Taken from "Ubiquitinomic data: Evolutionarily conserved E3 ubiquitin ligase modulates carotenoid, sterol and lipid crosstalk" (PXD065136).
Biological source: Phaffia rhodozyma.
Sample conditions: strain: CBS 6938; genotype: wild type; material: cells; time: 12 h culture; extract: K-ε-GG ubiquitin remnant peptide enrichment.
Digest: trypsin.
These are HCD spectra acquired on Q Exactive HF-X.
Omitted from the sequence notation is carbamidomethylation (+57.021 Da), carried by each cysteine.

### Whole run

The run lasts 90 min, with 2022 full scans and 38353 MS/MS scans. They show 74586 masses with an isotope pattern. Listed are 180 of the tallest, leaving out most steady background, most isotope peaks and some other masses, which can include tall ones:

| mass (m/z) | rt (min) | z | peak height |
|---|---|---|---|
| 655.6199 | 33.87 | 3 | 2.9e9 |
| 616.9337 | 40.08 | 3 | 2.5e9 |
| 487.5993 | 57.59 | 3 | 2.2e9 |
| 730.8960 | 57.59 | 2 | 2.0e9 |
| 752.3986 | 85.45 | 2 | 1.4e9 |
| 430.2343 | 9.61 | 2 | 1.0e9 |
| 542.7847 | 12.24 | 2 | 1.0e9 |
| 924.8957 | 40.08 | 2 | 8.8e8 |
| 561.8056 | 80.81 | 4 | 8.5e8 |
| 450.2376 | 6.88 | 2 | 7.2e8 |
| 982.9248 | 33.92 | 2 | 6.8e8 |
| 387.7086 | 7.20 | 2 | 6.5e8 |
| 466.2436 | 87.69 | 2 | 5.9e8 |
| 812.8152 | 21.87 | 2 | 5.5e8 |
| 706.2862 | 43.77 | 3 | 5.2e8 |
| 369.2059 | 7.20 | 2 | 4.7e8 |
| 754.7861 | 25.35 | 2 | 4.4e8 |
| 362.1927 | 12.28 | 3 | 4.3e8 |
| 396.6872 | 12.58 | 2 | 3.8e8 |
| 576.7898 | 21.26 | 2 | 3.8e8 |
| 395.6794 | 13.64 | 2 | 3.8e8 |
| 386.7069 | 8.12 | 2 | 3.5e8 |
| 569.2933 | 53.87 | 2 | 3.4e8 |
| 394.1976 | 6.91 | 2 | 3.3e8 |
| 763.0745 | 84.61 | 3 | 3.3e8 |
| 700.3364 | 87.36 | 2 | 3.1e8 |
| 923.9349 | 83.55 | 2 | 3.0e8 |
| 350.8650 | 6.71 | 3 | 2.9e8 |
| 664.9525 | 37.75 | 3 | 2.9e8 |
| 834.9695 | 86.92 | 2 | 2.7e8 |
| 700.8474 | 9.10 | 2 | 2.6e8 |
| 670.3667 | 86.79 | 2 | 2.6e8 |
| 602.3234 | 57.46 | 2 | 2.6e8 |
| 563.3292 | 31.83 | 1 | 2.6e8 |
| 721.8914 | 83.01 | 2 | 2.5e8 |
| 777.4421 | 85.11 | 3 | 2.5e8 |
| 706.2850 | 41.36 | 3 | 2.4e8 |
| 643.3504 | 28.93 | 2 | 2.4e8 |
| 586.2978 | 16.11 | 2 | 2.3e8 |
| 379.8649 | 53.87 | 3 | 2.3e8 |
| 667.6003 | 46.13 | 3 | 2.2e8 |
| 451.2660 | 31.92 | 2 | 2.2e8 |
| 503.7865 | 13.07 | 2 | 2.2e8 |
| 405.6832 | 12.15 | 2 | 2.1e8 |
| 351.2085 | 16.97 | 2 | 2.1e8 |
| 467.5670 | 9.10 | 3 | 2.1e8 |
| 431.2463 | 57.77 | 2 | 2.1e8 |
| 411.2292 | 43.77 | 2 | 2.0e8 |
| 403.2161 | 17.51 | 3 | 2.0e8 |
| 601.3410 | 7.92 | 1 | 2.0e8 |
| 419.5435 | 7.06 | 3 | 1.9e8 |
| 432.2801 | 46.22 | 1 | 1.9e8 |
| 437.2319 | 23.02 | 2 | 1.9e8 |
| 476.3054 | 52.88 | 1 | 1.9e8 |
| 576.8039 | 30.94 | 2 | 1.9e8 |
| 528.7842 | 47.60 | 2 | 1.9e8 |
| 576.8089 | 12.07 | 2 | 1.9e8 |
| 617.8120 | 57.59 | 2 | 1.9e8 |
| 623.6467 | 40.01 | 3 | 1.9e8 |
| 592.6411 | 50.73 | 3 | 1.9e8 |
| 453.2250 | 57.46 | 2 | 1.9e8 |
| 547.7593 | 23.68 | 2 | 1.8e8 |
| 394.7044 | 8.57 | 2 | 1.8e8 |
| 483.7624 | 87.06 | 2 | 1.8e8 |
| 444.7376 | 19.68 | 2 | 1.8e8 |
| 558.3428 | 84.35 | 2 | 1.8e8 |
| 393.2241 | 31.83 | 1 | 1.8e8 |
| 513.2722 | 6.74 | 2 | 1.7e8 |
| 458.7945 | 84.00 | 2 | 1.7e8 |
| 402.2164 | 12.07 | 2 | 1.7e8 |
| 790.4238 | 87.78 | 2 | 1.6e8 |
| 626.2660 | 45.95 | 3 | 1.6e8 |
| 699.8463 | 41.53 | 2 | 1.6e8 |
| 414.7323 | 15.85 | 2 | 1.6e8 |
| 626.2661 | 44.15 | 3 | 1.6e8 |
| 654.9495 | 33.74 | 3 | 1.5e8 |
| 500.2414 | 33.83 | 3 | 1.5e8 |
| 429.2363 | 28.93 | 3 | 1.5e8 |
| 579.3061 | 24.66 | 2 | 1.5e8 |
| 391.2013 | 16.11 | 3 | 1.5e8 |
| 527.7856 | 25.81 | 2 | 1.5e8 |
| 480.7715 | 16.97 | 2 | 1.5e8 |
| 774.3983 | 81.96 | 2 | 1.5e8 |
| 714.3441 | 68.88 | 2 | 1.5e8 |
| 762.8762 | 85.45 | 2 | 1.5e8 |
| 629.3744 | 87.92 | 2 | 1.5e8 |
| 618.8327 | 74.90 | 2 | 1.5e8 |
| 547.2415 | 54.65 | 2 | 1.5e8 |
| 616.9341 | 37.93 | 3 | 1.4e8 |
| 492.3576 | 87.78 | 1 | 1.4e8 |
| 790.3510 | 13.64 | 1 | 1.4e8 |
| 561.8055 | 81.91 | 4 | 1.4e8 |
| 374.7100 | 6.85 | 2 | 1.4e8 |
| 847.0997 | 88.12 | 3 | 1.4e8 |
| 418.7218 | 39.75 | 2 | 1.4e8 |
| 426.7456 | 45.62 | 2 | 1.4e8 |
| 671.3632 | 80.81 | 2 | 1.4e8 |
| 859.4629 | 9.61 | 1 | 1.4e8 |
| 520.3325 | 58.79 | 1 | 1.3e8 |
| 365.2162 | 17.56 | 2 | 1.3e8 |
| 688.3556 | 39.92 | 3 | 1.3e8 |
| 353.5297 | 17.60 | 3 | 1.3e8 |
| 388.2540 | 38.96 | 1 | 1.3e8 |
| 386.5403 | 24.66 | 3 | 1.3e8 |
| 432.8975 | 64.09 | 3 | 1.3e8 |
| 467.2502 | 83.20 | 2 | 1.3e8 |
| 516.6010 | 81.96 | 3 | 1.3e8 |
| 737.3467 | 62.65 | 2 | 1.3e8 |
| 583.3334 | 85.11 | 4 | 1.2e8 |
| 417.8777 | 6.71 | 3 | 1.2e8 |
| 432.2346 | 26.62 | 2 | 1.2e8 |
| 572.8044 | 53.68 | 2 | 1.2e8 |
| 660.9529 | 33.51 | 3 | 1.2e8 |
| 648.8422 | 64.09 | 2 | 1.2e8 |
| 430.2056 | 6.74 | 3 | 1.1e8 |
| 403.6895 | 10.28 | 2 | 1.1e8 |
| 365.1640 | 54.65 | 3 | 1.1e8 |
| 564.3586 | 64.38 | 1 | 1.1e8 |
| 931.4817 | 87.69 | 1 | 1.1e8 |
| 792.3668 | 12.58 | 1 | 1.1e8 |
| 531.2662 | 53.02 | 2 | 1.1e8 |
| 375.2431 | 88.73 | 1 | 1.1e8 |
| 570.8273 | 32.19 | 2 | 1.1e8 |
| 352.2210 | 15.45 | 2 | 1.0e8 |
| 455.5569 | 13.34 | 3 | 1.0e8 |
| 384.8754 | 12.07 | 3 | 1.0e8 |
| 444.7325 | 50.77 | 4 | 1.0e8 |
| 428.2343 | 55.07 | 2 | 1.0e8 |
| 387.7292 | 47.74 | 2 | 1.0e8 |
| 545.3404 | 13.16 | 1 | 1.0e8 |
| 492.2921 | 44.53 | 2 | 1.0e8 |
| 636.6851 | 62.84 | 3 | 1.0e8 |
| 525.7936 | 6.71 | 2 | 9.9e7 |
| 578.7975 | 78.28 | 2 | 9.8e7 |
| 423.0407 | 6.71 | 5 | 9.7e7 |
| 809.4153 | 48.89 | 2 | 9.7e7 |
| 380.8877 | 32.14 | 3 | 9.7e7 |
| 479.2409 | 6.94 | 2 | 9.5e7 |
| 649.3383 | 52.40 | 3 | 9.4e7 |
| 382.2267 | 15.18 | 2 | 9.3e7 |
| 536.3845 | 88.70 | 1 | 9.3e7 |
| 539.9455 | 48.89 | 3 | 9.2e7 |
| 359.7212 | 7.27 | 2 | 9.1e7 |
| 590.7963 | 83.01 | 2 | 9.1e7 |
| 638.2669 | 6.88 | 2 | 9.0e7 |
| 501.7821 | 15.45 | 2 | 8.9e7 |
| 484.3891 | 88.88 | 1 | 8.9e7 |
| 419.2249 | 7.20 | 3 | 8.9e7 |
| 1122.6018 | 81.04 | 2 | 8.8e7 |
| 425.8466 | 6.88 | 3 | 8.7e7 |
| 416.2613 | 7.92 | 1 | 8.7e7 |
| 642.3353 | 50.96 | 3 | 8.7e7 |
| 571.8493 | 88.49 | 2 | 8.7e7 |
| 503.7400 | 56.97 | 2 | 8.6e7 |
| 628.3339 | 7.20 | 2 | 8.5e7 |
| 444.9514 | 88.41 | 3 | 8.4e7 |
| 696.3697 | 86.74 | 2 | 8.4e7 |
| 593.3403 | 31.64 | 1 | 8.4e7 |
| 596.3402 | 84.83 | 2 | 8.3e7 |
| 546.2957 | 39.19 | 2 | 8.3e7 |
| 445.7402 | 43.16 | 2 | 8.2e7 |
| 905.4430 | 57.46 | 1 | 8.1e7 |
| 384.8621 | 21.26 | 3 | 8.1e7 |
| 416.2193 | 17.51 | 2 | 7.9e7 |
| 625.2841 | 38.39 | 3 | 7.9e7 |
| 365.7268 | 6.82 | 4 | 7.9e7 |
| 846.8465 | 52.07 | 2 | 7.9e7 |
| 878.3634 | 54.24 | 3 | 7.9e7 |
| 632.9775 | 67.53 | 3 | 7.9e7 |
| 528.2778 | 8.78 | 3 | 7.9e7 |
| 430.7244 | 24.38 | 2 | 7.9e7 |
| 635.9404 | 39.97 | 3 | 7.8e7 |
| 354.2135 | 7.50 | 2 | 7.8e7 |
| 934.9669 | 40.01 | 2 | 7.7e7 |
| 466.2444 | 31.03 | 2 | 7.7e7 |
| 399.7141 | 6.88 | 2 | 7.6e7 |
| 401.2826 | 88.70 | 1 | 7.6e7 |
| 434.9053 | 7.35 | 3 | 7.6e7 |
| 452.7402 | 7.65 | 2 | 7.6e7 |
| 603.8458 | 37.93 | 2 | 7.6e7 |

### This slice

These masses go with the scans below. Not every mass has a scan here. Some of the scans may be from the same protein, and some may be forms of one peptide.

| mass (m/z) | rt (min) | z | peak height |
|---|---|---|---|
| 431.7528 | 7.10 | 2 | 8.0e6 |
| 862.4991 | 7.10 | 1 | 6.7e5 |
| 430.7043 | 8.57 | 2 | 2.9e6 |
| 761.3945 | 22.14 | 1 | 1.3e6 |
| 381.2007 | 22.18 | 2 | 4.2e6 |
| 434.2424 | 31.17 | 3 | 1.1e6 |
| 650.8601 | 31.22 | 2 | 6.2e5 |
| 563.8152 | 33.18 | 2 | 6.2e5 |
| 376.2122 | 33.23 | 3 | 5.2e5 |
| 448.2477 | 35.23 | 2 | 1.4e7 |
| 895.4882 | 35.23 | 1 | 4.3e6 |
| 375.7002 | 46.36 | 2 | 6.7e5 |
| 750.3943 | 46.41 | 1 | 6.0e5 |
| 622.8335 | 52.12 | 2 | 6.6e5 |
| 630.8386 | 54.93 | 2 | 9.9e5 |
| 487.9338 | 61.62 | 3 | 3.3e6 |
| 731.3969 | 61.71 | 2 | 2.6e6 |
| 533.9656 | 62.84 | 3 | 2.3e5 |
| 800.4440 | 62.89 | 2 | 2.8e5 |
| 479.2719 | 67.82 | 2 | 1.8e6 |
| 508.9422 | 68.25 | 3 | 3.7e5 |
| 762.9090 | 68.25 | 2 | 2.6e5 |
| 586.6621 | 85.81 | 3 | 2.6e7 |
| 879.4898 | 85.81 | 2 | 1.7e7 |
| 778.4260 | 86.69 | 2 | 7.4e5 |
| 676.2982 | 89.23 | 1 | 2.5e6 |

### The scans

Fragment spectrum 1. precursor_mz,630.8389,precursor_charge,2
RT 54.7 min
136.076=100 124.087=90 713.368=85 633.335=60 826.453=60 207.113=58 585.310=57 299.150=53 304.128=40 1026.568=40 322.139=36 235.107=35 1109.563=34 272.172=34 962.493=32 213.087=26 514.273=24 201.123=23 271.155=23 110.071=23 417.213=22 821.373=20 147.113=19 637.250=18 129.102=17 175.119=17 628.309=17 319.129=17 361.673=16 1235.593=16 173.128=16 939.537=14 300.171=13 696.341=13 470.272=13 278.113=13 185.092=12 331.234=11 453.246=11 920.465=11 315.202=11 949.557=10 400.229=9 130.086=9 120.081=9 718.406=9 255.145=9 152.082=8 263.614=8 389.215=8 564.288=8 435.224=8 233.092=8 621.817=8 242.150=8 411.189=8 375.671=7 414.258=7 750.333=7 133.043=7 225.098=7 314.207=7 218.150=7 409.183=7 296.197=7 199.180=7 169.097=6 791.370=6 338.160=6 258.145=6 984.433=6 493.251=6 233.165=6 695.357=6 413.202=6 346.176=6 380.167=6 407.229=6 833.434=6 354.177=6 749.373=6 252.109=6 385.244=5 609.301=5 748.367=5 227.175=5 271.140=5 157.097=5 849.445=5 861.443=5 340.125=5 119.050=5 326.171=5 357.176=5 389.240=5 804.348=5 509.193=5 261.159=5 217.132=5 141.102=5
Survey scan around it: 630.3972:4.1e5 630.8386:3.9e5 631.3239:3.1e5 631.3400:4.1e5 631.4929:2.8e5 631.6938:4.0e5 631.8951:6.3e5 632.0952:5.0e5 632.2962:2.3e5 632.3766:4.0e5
Peak labels: 175.119 is y1 +R, 272.172 is y2 +P, 400.229 is y3 +Q, 514.273 is y4 +N, 585.310 is y5 +A, 713.368 is y6 +Q, 826.453 is y7 +L, 939.537 is y8 +L, 470.272 is y8++, 1026.568 is y9 +S, 235.107 is b2 +AY, 322.139 is b3 +S, 435.224 is b4 +L, 861.443 is b8, 255.145 is y2-NH3, 696.341 is y6-NH3, 304.128 is b3-H2O, 417.213 is b4-H2O, 207.113 is a2, 407.229 is a4, 173.128 is int(SL-CO), 199.180 is int(LL-CO), 201.123 is int(SL), 227.175 is int(LL), 242.150 is int(LQ), 296.197 is int(SLL-H2O), 314.207 is int(SLL), 136.076 is Y immonium
Assignment: AYSLLQANQPR
Posterior probability: 0.99
Protein: 2-isopropylmalate synthase (A0A0F7SIS5, Phaffia rhodozyma)

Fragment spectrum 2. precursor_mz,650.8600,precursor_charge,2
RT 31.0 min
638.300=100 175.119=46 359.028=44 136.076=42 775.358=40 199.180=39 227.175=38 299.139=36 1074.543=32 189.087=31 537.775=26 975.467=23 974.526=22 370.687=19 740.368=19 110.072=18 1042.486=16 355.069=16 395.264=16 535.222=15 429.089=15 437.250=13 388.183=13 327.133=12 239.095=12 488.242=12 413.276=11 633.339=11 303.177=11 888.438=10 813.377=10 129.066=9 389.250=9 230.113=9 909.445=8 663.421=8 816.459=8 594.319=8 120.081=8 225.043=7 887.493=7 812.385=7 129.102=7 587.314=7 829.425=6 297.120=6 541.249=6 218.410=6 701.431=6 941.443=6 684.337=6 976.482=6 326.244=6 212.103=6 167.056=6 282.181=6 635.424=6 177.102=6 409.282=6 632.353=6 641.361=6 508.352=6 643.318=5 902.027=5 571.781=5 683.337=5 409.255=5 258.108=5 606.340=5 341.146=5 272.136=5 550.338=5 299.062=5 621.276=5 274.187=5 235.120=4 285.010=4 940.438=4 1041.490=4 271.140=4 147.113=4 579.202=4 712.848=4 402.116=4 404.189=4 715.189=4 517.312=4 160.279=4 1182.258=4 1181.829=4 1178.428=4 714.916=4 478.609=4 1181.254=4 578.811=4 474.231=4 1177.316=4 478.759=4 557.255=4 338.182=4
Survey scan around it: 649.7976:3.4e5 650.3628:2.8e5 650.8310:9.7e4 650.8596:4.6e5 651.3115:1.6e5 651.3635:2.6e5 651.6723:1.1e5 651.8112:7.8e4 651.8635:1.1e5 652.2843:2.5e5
Peak labels: 175.119 is y1 +R, 404.189 is y3 +ND, 541.249 is y4 +H, 638.300 is y5 +P, 775.358 is y6 +H, 388.183 is y6++, 888.438 is y7 +L, 975.467 is y8 +S, 488.242 is y8++, 1074.543 is y9 +V, 537.775 is y9++, 594.319 is y10++ +I, 227.175 is b2 +II, 326.244 is b3 +V, 413.276 is b4 +S, 663.421 is b6 +LH, 272.136 is y2-H2O, 621.276 is y5-NH3, 395.264 is b4-H2O, 508.352 is b5-H2O, 199.180 is a2, 635.424 is a6, 235.120 is int(HP), 338.182 is int(SLH), 437.250 is int(VSLH), 110.072 is H immonium
Assignment: IIVSLHPHNDR
Posterior probability: 0.99
Protein: 2-isopropylmalate synthase (A0A0F7SIS5, Phaffia rhodozyma)

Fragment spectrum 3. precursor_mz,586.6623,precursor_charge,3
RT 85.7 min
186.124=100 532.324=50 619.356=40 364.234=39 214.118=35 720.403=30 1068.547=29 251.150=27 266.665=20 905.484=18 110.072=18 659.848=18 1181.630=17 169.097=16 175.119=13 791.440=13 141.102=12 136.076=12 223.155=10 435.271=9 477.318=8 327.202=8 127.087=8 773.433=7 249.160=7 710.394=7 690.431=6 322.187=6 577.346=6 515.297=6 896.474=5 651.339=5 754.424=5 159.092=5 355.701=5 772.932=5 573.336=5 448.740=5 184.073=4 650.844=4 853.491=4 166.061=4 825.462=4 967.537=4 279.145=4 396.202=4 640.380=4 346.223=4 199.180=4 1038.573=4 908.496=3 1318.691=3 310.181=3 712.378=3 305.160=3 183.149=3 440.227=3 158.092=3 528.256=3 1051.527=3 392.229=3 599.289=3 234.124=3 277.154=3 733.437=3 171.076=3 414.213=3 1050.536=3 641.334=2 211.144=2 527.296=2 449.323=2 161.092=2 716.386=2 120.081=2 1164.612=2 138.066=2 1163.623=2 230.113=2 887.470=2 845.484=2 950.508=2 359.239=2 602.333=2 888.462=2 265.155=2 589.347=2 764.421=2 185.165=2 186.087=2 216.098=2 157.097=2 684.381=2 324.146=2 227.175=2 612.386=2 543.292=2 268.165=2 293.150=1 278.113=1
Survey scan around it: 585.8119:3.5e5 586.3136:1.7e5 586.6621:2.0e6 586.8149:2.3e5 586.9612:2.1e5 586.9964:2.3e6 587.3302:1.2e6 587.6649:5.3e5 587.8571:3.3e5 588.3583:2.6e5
Peak labels: 175.119 is y1 +R, 322.187 is y2 +F, 435.271 is y3 +L, 532.324 is y4 +P, 266.665 is y4++, 619.356 is y5 +S, 310.181 is y5++, 720.403 is y6 +T, 791.440 is y7 +A, 905.484 is y8 +N, 1068.547 is y9 +Y, 1181.630 is y10 +L, 1318.691 is y11 +H, 659.848 is y11++, 716.386 is y12++ +I, 772.932 is y13++ +I, 214.118 is b2 +NV, 327.202 is b3 +I, 577.346 is b5 +IH, 690.431 is b6 +L, 853.491 is b7 +Y, 967.537 is b8 +N, 1038.573 is b9 +A, 158.092 is y1-NH3, 305.160 is y2-NH3, 515.297 is y4-NH3, 602.333 is y5-NH3, 773.433 is y7-H2O, 887.470 is y8-H2O, 888.462 is y8-NH3, 1050.536 is y9-H2O, 1051.527 is y9-NH3, 1163.623 is y10-H2O, 1164.612 is y10-NH3, 650.844 is y11-H2O++, 651.339 is y11-NH3++, 764.421 is y13-NH3++, 950.508 is b8-NH3, 186.124 is a2, 183.149 is int(PL-CO), 186.087 is int(NA), 199.180 is int(II-CO), 211.144 is int(PL), 223.155 is int(IH-CO), 227.175 is int(II), 249.160 is int(LY-CO), 251.150 is int(IH), 277.154 is int(LY), 278.113 is int(YN), 364.234 is int(IIH), 414.213 is int(HLY), 477.318 is int(IIHL), 527.296 is int(IHLY), 528.256 is int(HLYN), 110.072 is H immonium, 120.081 is F immonium, 136.076 is Y immonium
Assignment: NVIIHLYNATSPLFR
Posterior probability: 0.99
Protein: 2-isopropylmalate synthase (A0A0F7SIS5, Phaffia rhodozyma)

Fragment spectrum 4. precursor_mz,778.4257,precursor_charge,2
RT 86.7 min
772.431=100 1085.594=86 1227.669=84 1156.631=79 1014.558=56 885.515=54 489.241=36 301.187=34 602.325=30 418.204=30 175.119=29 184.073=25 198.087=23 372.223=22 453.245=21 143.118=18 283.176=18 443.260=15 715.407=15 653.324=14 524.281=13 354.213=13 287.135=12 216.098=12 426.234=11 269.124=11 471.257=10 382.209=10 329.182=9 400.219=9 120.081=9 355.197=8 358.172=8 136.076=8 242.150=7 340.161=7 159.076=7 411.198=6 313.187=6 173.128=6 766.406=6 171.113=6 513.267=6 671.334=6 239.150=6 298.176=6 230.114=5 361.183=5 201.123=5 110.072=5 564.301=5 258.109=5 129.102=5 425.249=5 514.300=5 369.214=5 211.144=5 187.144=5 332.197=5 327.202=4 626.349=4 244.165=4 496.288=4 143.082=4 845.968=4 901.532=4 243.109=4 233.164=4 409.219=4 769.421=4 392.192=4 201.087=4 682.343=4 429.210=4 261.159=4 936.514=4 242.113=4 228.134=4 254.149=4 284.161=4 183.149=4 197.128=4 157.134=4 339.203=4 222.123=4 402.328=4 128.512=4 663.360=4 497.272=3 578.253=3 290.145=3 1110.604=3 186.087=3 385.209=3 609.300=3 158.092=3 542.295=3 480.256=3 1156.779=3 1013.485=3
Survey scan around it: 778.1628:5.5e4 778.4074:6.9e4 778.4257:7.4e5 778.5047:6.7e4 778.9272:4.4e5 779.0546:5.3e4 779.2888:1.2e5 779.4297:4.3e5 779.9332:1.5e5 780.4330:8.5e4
Peak labels: 175.119 is y1 +R, 290.145 is y2 +D, 361.183 is y3 +A, 418.204 is y4 +G, 489.241 is y5 +A, 602.325 is y6 +L, 715.407 is y7 +L, 772.431 is y8 +G, 885.515 is y9 +L, 443.260 is y9++, 1014.558 is y10 +E, 1085.594 is y11 +A, 1156.631 is y12 +A, 1227.669 is y13 +A, 159.076 is b2 +GT, 216.098 is b3 +G, 329.182 is b4 +I, 400.219 is b5 +A, 471.257 is b6 +A, 542.295 is b7 +A, 671.334 is b8 +E, 158.092 is y1-NH3, 198.087 is b3-H2O, 382.209 is b5-H2O, 453.245 is b6-H2O, 524.281 is b7-H2O, 653.324 is b8-H2O, 766.406 is b9-H2O, 936.514 is b11-H2O, 301.187 is a4, 372.223 is a5, 514.300 is a7, 769.421 is precursor-H2O++, 143.082 is int(AA), 143.118 is int(GI-CO), 171.113 is int(GI), 201.087 is int(AE), 242.150 is int(GIA), 313.187 is int(GIAA), 327.202 is int(IAAA), 385.209 is int(AAEL)
Assignment: GTGIAAAELGLLAGADR
Posterior probability: 0.99
Protein: 2-isopropylmalate synthase (A0A0F7SIS5, Phaffia rhodozyma)

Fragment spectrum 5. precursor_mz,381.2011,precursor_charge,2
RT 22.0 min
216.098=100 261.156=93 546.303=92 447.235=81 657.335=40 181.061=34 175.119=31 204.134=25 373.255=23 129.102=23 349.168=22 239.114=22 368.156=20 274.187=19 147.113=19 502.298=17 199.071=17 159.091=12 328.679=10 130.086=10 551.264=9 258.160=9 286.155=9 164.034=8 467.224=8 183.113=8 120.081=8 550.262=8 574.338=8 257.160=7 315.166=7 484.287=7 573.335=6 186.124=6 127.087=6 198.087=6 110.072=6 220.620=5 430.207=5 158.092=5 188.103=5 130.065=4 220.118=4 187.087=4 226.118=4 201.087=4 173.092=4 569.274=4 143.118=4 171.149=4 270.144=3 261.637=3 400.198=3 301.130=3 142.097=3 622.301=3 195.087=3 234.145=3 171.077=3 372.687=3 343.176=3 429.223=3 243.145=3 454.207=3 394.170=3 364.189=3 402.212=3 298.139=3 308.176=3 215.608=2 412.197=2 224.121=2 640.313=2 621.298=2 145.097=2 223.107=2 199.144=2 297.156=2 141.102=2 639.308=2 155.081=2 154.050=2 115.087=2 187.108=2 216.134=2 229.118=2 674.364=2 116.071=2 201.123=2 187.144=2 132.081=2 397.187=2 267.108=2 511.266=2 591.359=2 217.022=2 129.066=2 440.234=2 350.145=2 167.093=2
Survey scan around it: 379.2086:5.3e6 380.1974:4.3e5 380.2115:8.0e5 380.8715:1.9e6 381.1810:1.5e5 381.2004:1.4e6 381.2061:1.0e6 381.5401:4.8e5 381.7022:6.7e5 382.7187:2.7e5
Peak labels: 147.113 is y1 +K, 204.134 is y2 +G, 261.156 is y3 +G, 447.235 is y4 +W, 224.121 is y4++, 546.303 is y5 +V, 674.364 is y6 +Q, 216.098 is b2 +SQ, 315.166 is b3 +V, 129.102 is y1-H2O, 130.086 is y1-NH3, 186.124 is y2-H2O, 187.108 is y2-NH3, 243.145 is y3-H2O, 429.223 is y4-H2O, 430.207 is y4-NH3, 215.608 is y4-NH3++, 657.335 is y6-NH3, 198.087 is b2-H2O, 199.071 is b2-NH3, 297.156 is b3-H2O, 298.139 is b3-NH3, 188.103 is a2, 372.687 is precursor-NH3++, 258.160 is int(VW-CO), 286.155 is int(VW), 301.130 is int(WGG), 343.176 is int(VWG), 400.198 is int(VWGG), 159.091 is W immonium
Assignment: SQVWGGK
Posterior probability: 0.99
Protein: 2-isopropylmalate synthase (A0A0F7SIS5, Phaffia rhodozyma)

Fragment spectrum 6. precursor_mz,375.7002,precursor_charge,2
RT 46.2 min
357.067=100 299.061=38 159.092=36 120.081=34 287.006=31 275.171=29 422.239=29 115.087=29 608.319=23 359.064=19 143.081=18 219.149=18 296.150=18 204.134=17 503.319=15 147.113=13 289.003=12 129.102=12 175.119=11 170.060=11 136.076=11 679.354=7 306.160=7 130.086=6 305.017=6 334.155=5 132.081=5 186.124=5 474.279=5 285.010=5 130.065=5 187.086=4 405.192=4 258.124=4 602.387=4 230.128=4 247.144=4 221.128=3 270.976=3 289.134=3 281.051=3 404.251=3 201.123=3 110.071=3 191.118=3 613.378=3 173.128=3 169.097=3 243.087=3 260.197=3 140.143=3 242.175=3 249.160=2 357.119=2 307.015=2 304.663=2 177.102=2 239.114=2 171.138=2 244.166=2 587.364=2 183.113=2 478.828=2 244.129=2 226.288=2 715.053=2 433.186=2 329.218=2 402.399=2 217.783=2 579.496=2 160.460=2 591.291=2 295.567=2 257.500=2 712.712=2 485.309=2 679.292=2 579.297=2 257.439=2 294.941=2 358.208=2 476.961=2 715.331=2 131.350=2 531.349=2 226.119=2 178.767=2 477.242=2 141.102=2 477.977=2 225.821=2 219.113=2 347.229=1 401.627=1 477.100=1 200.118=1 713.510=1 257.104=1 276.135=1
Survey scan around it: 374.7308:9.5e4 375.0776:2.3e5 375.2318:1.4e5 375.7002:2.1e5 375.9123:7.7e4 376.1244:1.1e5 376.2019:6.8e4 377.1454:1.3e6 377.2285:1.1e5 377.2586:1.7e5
Peak labels: 147.113 is y1 +K, 204.134 is y2 +G, 275.171 is y3 +A, 422.239 is y4 +F, 608.319 is y5 +W, 304.663 is y5++, 679.354 is y6 +A, 143.081 is b2 +AA, 129.102 is y1-H2O, 130.086 is y1-NH3, 186.124 is y2-H2O, 591.291 is y5-NH3, 296.150 is y5-NH3++, 115.087 is a2, 276.135 is int(FAG), 405.192 is int(AWF), 120.081 is F immonium, 159.092 is W immonium
Assignment: AAWFAGK
Posterior probability: 0.99
Protein: 2-isopropylmalate synthase (A0A0F7SIS5, Phaffia rhodozyma)

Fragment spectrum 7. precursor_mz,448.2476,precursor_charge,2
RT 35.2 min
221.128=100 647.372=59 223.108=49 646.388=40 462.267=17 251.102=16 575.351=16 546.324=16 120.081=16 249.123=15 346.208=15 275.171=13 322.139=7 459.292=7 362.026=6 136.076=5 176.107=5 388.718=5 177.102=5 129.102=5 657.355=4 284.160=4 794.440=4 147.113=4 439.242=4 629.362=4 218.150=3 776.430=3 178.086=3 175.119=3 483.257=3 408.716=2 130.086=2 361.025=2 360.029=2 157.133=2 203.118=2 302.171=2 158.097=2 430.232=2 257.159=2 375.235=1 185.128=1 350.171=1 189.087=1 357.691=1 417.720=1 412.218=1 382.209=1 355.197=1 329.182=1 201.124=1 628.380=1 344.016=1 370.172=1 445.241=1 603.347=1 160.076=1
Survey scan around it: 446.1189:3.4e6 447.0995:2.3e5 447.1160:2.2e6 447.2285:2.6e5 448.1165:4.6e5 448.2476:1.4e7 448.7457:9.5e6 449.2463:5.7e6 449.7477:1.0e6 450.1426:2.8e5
Peak labels: 147.113 is y1 +K, 218.150 is y2 +A, 275.171 is y3 +G, 346.208 is y4 +A, 459.292 is y5 +I, 546.324 is y6 +S, 647.372 is y7 +T, 794.440 is y8 +F, 249.123 is b2 +TF, 350.171 is b3 +T, 129.102 is y1-H2O, 130.086 is y1-NH3, 201.124 is y2-NH3, 257.159 is y3-H2O, 329.182 is y4-NH3, 629.362 is y7-H2O, 776.430 is y8-H2O, 388.718 is y8-H2O++, 221.128 is a2, 439.242 is precursor-H2O++, 157.133 is int(IA-CO), 185.128 is int(IA), 189.087 is int(TS), 284.160 is int(TSI-H2O), 302.171 is int(TSI), 120.081 is F immonium
Assignment: TFTSIAGAK
Posterior probability: 0.99
Protein: 2-isopropylmalate synthase (A0A0F7SIS5, Phaffia rhodozyma)

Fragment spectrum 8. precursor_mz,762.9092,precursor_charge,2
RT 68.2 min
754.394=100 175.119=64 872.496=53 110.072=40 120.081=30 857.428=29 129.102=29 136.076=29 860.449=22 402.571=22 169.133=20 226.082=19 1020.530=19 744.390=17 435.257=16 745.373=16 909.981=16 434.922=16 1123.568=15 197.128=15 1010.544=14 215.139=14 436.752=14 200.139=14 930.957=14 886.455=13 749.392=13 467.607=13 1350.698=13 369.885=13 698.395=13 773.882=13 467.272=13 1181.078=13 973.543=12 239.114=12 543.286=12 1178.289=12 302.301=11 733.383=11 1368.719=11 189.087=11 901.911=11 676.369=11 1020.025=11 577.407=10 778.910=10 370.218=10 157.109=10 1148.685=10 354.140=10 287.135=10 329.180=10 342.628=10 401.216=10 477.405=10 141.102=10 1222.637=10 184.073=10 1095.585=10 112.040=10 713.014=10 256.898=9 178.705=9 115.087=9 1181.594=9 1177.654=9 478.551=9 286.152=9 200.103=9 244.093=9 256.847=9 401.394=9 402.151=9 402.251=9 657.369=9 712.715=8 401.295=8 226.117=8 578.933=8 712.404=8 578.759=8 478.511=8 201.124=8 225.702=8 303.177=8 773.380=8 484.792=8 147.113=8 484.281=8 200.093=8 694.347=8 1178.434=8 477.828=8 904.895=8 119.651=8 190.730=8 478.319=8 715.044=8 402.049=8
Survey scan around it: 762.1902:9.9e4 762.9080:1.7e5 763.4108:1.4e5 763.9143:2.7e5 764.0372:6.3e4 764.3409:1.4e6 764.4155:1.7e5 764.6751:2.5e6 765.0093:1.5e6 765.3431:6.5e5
Peak labels: 175.119 is y1 +R, 303.177 is y2 +Q, 402.251 is y3 +V, 1010.544 is y8, 1368.719 is y11 +MQV, 733.383 is b6, 1123.568 is b9 +YQV, 1222.637 is b10 +V, 1350.698 is b11 +Q, 157.109 is y1-H2O, 286.152 is y2-NH3, 484.281 is y4-NH3, 754.394 is precursor-NH3++, 120.081 is F immonium, 136.076 is Y immonium
Assignment: RMQVAFYQVVQR
Posterior probability: 0.99
Protein: 2-isopropylmalate synthase (A0A0F7SIS5, Phaffia rhodozyma)

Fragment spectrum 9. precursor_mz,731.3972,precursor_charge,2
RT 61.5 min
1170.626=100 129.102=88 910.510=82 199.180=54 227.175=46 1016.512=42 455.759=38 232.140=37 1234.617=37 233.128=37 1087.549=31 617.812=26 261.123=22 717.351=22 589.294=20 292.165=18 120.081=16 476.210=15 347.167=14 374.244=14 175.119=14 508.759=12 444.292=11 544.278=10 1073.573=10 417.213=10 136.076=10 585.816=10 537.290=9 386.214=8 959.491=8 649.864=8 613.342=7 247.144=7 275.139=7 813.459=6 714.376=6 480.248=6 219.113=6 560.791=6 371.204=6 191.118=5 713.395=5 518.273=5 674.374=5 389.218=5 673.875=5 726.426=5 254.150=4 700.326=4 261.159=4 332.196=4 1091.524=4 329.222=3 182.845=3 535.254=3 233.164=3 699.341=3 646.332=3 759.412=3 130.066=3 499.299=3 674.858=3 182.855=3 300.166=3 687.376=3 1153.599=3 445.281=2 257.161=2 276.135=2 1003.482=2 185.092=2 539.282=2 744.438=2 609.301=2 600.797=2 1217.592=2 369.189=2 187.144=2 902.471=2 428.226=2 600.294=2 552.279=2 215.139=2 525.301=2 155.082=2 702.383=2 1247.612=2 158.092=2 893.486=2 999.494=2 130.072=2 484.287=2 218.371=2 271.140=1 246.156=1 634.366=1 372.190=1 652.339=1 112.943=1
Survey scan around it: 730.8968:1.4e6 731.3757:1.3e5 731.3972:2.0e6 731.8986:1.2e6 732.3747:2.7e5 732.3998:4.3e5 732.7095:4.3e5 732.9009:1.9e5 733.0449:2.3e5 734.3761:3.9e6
Peak labels: 175.119 is y1 +R, 386.214 is y3 +PN, 499.299 is y4 +L, 613.342 is y5 +N, 726.426 is y6 +I, 813.459 is y7 +S, 910.510 is y8 +P, 455.759 is y8++, 1073.573 is y9 +Y, 537.290 is y9++, 1170.626 is y10 +P, 585.816 is y10++, 649.864 is y11++ +K, 292.165 is b2 +YK, 389.218 is b3 +P, 552.279 is b4 +Y, 158.092 is y1-NH3, 369.189 is y3-NH3, 893.486 is y8-NH3, 1153.599 is y10-NH3, 275.139 is b2-NH3, 371.204 is b3-H2O, 372.190 is b3-NH3, 535.254 is b4-NH3, 525.301 is int(PSINL), 136.076 is Y immonium
Assignment: YKPYPSINLPNR
Posterior probability: 0.99
Protein: 2-isopropylmalate synthase (A0A0F7SIS5, Phaffia rhodozyma)

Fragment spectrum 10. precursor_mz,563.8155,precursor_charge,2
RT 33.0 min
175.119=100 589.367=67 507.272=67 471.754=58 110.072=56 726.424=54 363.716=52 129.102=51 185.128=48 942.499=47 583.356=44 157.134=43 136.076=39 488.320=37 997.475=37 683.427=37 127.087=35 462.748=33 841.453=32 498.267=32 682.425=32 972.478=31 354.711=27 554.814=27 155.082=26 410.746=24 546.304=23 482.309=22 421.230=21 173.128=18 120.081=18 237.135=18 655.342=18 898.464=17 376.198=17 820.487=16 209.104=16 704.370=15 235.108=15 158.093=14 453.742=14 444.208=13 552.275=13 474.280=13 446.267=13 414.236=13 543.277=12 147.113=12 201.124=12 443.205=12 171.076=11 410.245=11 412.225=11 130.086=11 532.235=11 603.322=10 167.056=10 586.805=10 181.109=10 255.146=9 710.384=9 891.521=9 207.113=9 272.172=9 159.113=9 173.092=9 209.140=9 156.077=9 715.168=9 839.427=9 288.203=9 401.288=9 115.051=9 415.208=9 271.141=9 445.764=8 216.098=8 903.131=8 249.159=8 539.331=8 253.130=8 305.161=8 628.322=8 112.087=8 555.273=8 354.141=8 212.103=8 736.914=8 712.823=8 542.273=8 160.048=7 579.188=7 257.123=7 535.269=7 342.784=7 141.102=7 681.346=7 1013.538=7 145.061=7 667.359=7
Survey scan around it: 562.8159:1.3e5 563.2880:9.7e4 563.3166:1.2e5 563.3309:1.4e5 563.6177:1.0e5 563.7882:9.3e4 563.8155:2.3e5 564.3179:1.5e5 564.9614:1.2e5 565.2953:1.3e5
Peak labels: 175.119 is y1 +R, 288.203 is y2 +I, 401.288 is y3 +L, 488.320 is y4 +S, 589.367 is y5 +T, 726.424 is y6 +H, 363.716 is y6++, 841.453 is y7 +D, 421.230 is y7++, 942.499 is y8 +T, 471.754 is y8++, 1013.538 is y9 +A, 507.272 is y9++, 185.128 is b2 +LA, 839.427 is b8, 158.093 is y1-NH3, 354.711 is y6-H2O++, 412.225 is y7-H2O++, 462.748 is y8-H2O++, 498.267 is y9-H2O++, 157.134 is a2, 554.814 is precursor-H2O++, 155.082 is int(AT-H2O), 173.092 is int(AT), 173.128 is int(SL-CO), 201.124 is int(SL), 354.141 is int(TDH), 110.072 is H immonium, 112.087 is R-NH3 immonium
Assignment: LATDHTSLIR
Posterior probability: 0.99
Protein: 2-isopropylmalate synthase (A0A0F7SIS5, Phaffia rhodozyma)

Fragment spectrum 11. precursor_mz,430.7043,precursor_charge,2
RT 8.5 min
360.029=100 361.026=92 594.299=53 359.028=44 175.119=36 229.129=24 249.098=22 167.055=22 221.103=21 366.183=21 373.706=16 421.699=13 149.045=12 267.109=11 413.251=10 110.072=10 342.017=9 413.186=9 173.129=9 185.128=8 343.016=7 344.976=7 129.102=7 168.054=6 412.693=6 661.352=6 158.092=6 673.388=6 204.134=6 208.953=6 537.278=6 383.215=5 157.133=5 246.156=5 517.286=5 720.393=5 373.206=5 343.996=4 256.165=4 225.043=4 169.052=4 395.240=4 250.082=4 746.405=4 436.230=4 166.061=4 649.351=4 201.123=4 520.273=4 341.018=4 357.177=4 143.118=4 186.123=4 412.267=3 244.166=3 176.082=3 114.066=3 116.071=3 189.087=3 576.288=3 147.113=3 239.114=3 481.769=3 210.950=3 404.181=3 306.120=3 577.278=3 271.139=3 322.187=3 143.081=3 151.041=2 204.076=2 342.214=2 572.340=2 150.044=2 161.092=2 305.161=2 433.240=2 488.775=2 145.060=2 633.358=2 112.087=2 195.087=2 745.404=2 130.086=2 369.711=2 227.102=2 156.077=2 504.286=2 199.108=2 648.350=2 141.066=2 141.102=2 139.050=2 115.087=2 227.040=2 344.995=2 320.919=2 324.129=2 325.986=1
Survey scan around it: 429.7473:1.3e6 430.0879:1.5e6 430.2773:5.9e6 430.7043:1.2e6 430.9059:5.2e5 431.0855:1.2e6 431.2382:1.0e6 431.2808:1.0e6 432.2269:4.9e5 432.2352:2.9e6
Peak labels: 175.119 is y1 +R, 322.187 is y2 +F, 436.230 is y3 +N, 537.278 is y4 +T, 594.299 is y5 +G, 366.183 is y6++ +H, 267.109 is b2 +EH, 324.129 is b3 +G, 158.092 is y1-NH3, 305.161 is y2-NH3, 576.288 is y5-H2O, 577.278 is y5-NH3, 357.177 is y6-H2O++, 249.098 is b2-H2O, 306.120 is b3-H2O, 239.114 is a2, 421.699 is precursor-H2O++, 110.072 is H immonium, 112.087 is R-NH3 immonium
Assignment: EHGTNFR
Posterior probability: 0.99
Protein: 2-isopropylmalate synthase (A0A0F7SIS5, Phaffia rhodozyma)

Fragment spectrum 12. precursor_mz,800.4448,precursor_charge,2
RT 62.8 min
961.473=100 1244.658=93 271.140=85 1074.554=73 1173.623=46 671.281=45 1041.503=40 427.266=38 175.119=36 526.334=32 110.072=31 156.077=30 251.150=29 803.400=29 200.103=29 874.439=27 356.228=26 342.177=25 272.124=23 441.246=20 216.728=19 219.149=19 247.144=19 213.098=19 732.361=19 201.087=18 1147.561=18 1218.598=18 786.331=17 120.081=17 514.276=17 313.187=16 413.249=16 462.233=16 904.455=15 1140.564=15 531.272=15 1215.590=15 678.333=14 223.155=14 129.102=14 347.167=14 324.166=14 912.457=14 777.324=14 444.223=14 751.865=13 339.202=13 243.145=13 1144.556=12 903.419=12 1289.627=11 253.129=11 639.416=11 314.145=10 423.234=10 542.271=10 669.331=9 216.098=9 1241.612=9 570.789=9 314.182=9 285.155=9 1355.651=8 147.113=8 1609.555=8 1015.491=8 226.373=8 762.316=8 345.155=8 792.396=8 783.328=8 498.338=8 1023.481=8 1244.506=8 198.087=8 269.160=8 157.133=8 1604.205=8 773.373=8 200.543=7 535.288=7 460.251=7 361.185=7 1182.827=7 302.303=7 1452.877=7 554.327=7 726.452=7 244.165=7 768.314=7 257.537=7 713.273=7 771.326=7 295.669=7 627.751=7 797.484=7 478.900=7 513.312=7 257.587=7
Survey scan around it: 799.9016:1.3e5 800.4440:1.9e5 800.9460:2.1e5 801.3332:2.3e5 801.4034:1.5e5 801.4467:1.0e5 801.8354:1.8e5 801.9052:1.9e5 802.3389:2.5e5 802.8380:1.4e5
Peak labels: 175.119 is y1 +R, 347.167 is y3 +GD, 460.251 is y4 +I, 732.361 is y7 +SNA, 803.400 is y8 +A, 874.439 is y9 +A, 961.473 is y10 +S, 1074.554 is y11 +L, 1173.623 is y12 +V, 1244.658 is y13 +A, 356.228 is b2 +LK[GG], 427.266 is b3 +A, 526.334 is b4 +V, 639.416 is b5 +L, 726.452 is b6 +S, 797.484 is b7 +A, 339.202 is b2-NH3, 498.338 is a4, 413.249 is int(K[GG]AV)
Assignment: LK[GG]AVLSAASNAIGDR
Posterior probability: 0.99
Protein: 2-isopropylmalate synthase (A0A0F7SIS5, Phaffia rhodozyma)

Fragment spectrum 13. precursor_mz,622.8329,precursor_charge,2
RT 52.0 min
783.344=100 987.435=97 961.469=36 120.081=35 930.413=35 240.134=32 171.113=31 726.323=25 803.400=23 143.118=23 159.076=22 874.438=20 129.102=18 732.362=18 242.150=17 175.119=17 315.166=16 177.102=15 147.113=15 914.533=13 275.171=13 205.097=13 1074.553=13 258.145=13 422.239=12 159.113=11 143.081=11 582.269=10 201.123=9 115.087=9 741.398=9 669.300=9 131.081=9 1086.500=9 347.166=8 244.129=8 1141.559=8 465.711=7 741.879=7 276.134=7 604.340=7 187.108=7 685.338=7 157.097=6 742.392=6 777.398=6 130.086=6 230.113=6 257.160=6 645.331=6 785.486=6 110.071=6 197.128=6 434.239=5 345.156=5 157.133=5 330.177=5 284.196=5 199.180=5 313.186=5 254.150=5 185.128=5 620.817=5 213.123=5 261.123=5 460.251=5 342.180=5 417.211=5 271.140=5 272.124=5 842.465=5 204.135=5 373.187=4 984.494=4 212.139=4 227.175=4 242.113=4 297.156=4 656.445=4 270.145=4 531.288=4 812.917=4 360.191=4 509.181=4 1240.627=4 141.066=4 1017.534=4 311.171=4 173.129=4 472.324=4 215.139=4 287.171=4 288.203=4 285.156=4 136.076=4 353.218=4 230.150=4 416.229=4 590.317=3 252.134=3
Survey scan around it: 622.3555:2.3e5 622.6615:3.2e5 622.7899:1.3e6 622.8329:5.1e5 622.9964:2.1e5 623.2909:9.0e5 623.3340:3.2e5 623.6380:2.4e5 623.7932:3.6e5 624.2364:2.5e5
Compared with scan 12, the neutral mass is about 355.22 Da lighter. The peaks in common include that scan's y1, y3, y4, y7, y8, y9, y10 and y11. Shifted by that mass: that scan's b4 to 171.113 (b2 here), b5 to 284.196 (b3 here).
Peak labels: 175.119 is y1 +R, 347.166 is y3 +GD, 460.251 is y4 +I, 531.288 is y5 +A, 645.331 is y6 +N, 732.362 is y7 +S, 803.400 is y8 +A, 874.438 is y9 +A, 961.469 is y10 +S, 1074.553 is y11 +L, 171.113 is b2 +AV, 284.196 is b3 +L, 353.218 is b4-H2O, 143.118 is a2
Assignment: AVLSAASNAIGDR
Posterior probability: 0.99
Protein: 2-isopropylmalate synthase (A0A0F7SIS5, Phaffia rhodozyma)
Looks chimeric with: ASVGFGGSCFQK [z=2] - 147.113 is y1, 159.076 is b2, 258.145 is b3, 275.171 is y2, 315.166 is b4, 422.239 is y3, 582.269 is y4, 669.300 is y5, 726.323 is y6, 783.344 is y7, 930.413 is y8, 987.435 is y9, 1086.500 is y10

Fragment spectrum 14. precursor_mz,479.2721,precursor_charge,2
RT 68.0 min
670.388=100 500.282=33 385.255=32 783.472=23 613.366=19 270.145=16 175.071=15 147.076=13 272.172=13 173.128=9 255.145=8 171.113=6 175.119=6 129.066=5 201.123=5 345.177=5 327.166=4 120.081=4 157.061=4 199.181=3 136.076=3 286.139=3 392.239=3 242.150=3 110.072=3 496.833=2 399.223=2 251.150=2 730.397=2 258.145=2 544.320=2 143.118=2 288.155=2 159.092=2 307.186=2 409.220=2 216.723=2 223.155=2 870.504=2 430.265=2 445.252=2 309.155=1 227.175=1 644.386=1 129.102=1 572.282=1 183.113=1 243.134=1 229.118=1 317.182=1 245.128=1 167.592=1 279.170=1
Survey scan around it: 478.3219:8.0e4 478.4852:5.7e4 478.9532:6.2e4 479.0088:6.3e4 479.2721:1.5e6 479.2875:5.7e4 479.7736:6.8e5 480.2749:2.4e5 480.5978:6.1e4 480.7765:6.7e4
Peak labels: 175.119 is y1 +R, 272.172 is y2 +P, 385.255 is y3 +L, 500.282 is y4 +D, 613.366 is y5 +L, 307.186 is y5++, 670.388 is y6 +G, 783.472 is y7 +L, 392.239 is y7++, 870.504 is y8 +S, 175.071 is b2 +SS, 288.155 is b3 +L, 345.177 is b4 +G, 255.145 is y2-NH3, 157.061 is b2-H2O, 270.145 is b3-H2O, 327.166 is b4-H2O, 147.076 is a2, 317.182 is a4, 143.118 is int(LG-CO), 171.113 is int(LG), 173.128 is int(SL-CO), 183.113 is int(SL-H2O), 201.123 is int(SL), 229.118 is int(LD), 258.145 is int(SLG), 286.139 is int(GLD), 399.223 is int(LGLD)
Assignment: SSLGLDLPR
Posterior probability: 0.99
Protein: 2-isopropylmalate synthase (A0A0F7SIS5, Phaffia rhodozyma)

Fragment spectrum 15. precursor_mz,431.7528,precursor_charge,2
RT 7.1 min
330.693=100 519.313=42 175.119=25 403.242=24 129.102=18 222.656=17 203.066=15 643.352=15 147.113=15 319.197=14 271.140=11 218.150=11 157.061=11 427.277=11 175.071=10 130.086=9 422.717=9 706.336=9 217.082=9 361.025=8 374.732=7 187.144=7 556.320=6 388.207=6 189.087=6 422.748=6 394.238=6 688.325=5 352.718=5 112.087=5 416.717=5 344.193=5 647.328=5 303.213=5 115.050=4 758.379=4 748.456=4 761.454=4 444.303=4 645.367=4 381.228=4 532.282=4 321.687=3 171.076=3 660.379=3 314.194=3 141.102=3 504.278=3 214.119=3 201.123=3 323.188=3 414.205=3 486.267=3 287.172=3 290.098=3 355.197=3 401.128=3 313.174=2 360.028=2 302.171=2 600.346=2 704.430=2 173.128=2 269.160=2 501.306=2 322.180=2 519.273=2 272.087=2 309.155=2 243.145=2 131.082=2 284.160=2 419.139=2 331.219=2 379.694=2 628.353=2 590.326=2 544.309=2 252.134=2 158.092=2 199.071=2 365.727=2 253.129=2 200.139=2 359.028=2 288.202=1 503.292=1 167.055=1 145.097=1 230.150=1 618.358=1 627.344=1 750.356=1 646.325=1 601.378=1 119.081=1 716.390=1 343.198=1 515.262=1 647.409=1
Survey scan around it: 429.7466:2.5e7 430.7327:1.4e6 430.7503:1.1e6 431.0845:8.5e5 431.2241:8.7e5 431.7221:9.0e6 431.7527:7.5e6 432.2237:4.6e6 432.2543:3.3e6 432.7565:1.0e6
Peak labels: 147.113 is y1 +K, 218.150 is y2 +A, 319.197 is y3 +T, 519.313 is y5 +SI, 761.454 is y6 +K[GG], 381.228 is y6++, 344.193 is b2 +TK[GG], 544.309 is b4 +SI, 716.390 is b6 +TA, 129.102 is y1-H2O, 130.086 is y1-NH3, 200.139 is y2-H2O, 201.123 is y2-NH3, 302.171 is y3-NH3, 501.306 is y5-H2O, 627.344 is b5-H2O, 422.748 is precursor-H2O++
Assignment: TK[GG]SITAK
Posterior probability: 0.98
Protein: 2-isopropylmalate synthase (A0A0F7SIS5, Phaffia rhodozyma)
Looks chimeric with: SDSEIRR [z=2] - 175.119 is y1, 203.066 is b2, 290.098 is b3, 331.219 is y2, 419.139 is b4, 444.303 is y3, 660.379 is y5, 688.325 is b6

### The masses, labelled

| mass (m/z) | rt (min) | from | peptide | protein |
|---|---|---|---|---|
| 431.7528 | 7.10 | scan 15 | TK[GG]SITAK | 2-isopropylmalate synthase (A0A0F7SIS5) |
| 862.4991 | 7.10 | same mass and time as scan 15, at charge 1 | TK[GG]SITAK | 2-isopropylmalate synthase (A0A0F7SIS5) |
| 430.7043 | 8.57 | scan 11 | EHGTNFR | 2-isopropylmalate synthase (A0A0F7SIS5) |
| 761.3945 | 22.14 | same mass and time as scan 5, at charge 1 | SQVWGGK | 2-isopropylmalate synthase (A0A0F7SIS5) |
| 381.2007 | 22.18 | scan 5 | SQVWGGK | 2-isopropylmalate synthase (A0A0F7SIS5) |
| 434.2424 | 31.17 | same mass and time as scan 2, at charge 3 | IIVSLHPHNDR | 2-isopropylmalate synthase (A0A0F7SIS5) |
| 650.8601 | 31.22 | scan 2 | IIVSLHPHNDR | 2-isopropylmalate synthase (A0A0F7SIS5) |
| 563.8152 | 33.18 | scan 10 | LATDHTSLIR | 2-isopropylmalate synthase (A0A0F7SIS5) |
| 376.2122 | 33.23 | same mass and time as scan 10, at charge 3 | LATDHTSLIR | 2-isopropylmalate synthase (A0A0F7SIS5) |
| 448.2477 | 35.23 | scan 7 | TFTSIAGAK | 2-isopropylmalate synthase (A0A0F7SIS5) |
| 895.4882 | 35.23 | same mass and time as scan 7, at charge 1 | TFTSIAGAK | 2-isopropylmalate synthase (A0A0F7SIS5) |
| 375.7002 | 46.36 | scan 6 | AAWFAGK | 2-isopropylmalate synthase (A0A0F7SIS5) |
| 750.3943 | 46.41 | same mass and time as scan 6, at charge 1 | AAWFAGK | 2-isopropylmalate synthase (A0A0F7SIS5) |
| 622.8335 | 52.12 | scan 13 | AVLSAASNAIGDR | 2-isopropylmalate synthase (A0A0F7SIS5) |
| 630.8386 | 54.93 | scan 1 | AYSLLQANQPR | 2-isopropylmalate synthase (A0A0F7SIS5) |
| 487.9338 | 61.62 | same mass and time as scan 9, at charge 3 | YKPYPSINLPNR | 2-isopropylmalate synthase (A0A0F7SIS5) |
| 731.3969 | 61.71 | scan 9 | YKPYPSINLPNR | 2-isopropylmalate synthase (A0A0F7SIS5) |
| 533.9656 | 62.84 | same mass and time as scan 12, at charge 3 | LK[GG]AVLSAASNAIGDR | 2-isopropylmalate synthase (A0A0F7SIS5) |
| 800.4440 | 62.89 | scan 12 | LK[GG]AVLSAASNAIGDR | 2-isopropylmalate synthase (A0A0F7SIS5) |
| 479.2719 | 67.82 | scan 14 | SSLGLDLPR | 2-isopropylmalate synthase (A0A0F7SIS5) |
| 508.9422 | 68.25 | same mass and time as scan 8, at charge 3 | RMQVAFYQVVQR | 2-isopropylmalate synthase (A0A0F7SIS5) |
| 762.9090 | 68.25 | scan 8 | RMQVAFYQVVQR | 2-isopropylmalate synthase (A0A0F7SIS5) |
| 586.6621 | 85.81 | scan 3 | NVIIHLYNATSPLFR | 2-isopropylmalate synthase (A0A0F7SIS5) |
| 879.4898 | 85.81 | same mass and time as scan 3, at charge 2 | NVIIHLYNATSPLFR | 2-isopropylmalate synthase (A0A0F7SIS5) |
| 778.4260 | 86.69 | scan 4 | GTGIAAAELGLLAGADR | 2-isopropylmalate synthase (A0A0F7SIS5) |
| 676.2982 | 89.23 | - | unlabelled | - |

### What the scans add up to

- Scans 1, 2, 3, 4, 5, 6, 7, 8, 9, 10, 11, 12, 13, 14 and 15: 15 peptides of 2-isopropylmalate synthase (A0A0F7SIS5, Phaffia rhodozyma). These scans cover residues 29-40, 133-156, 170-179, 188-194, 219-232, 274-301, 435-455, 476-486, 519-525 and 611-625 of its 639 residues.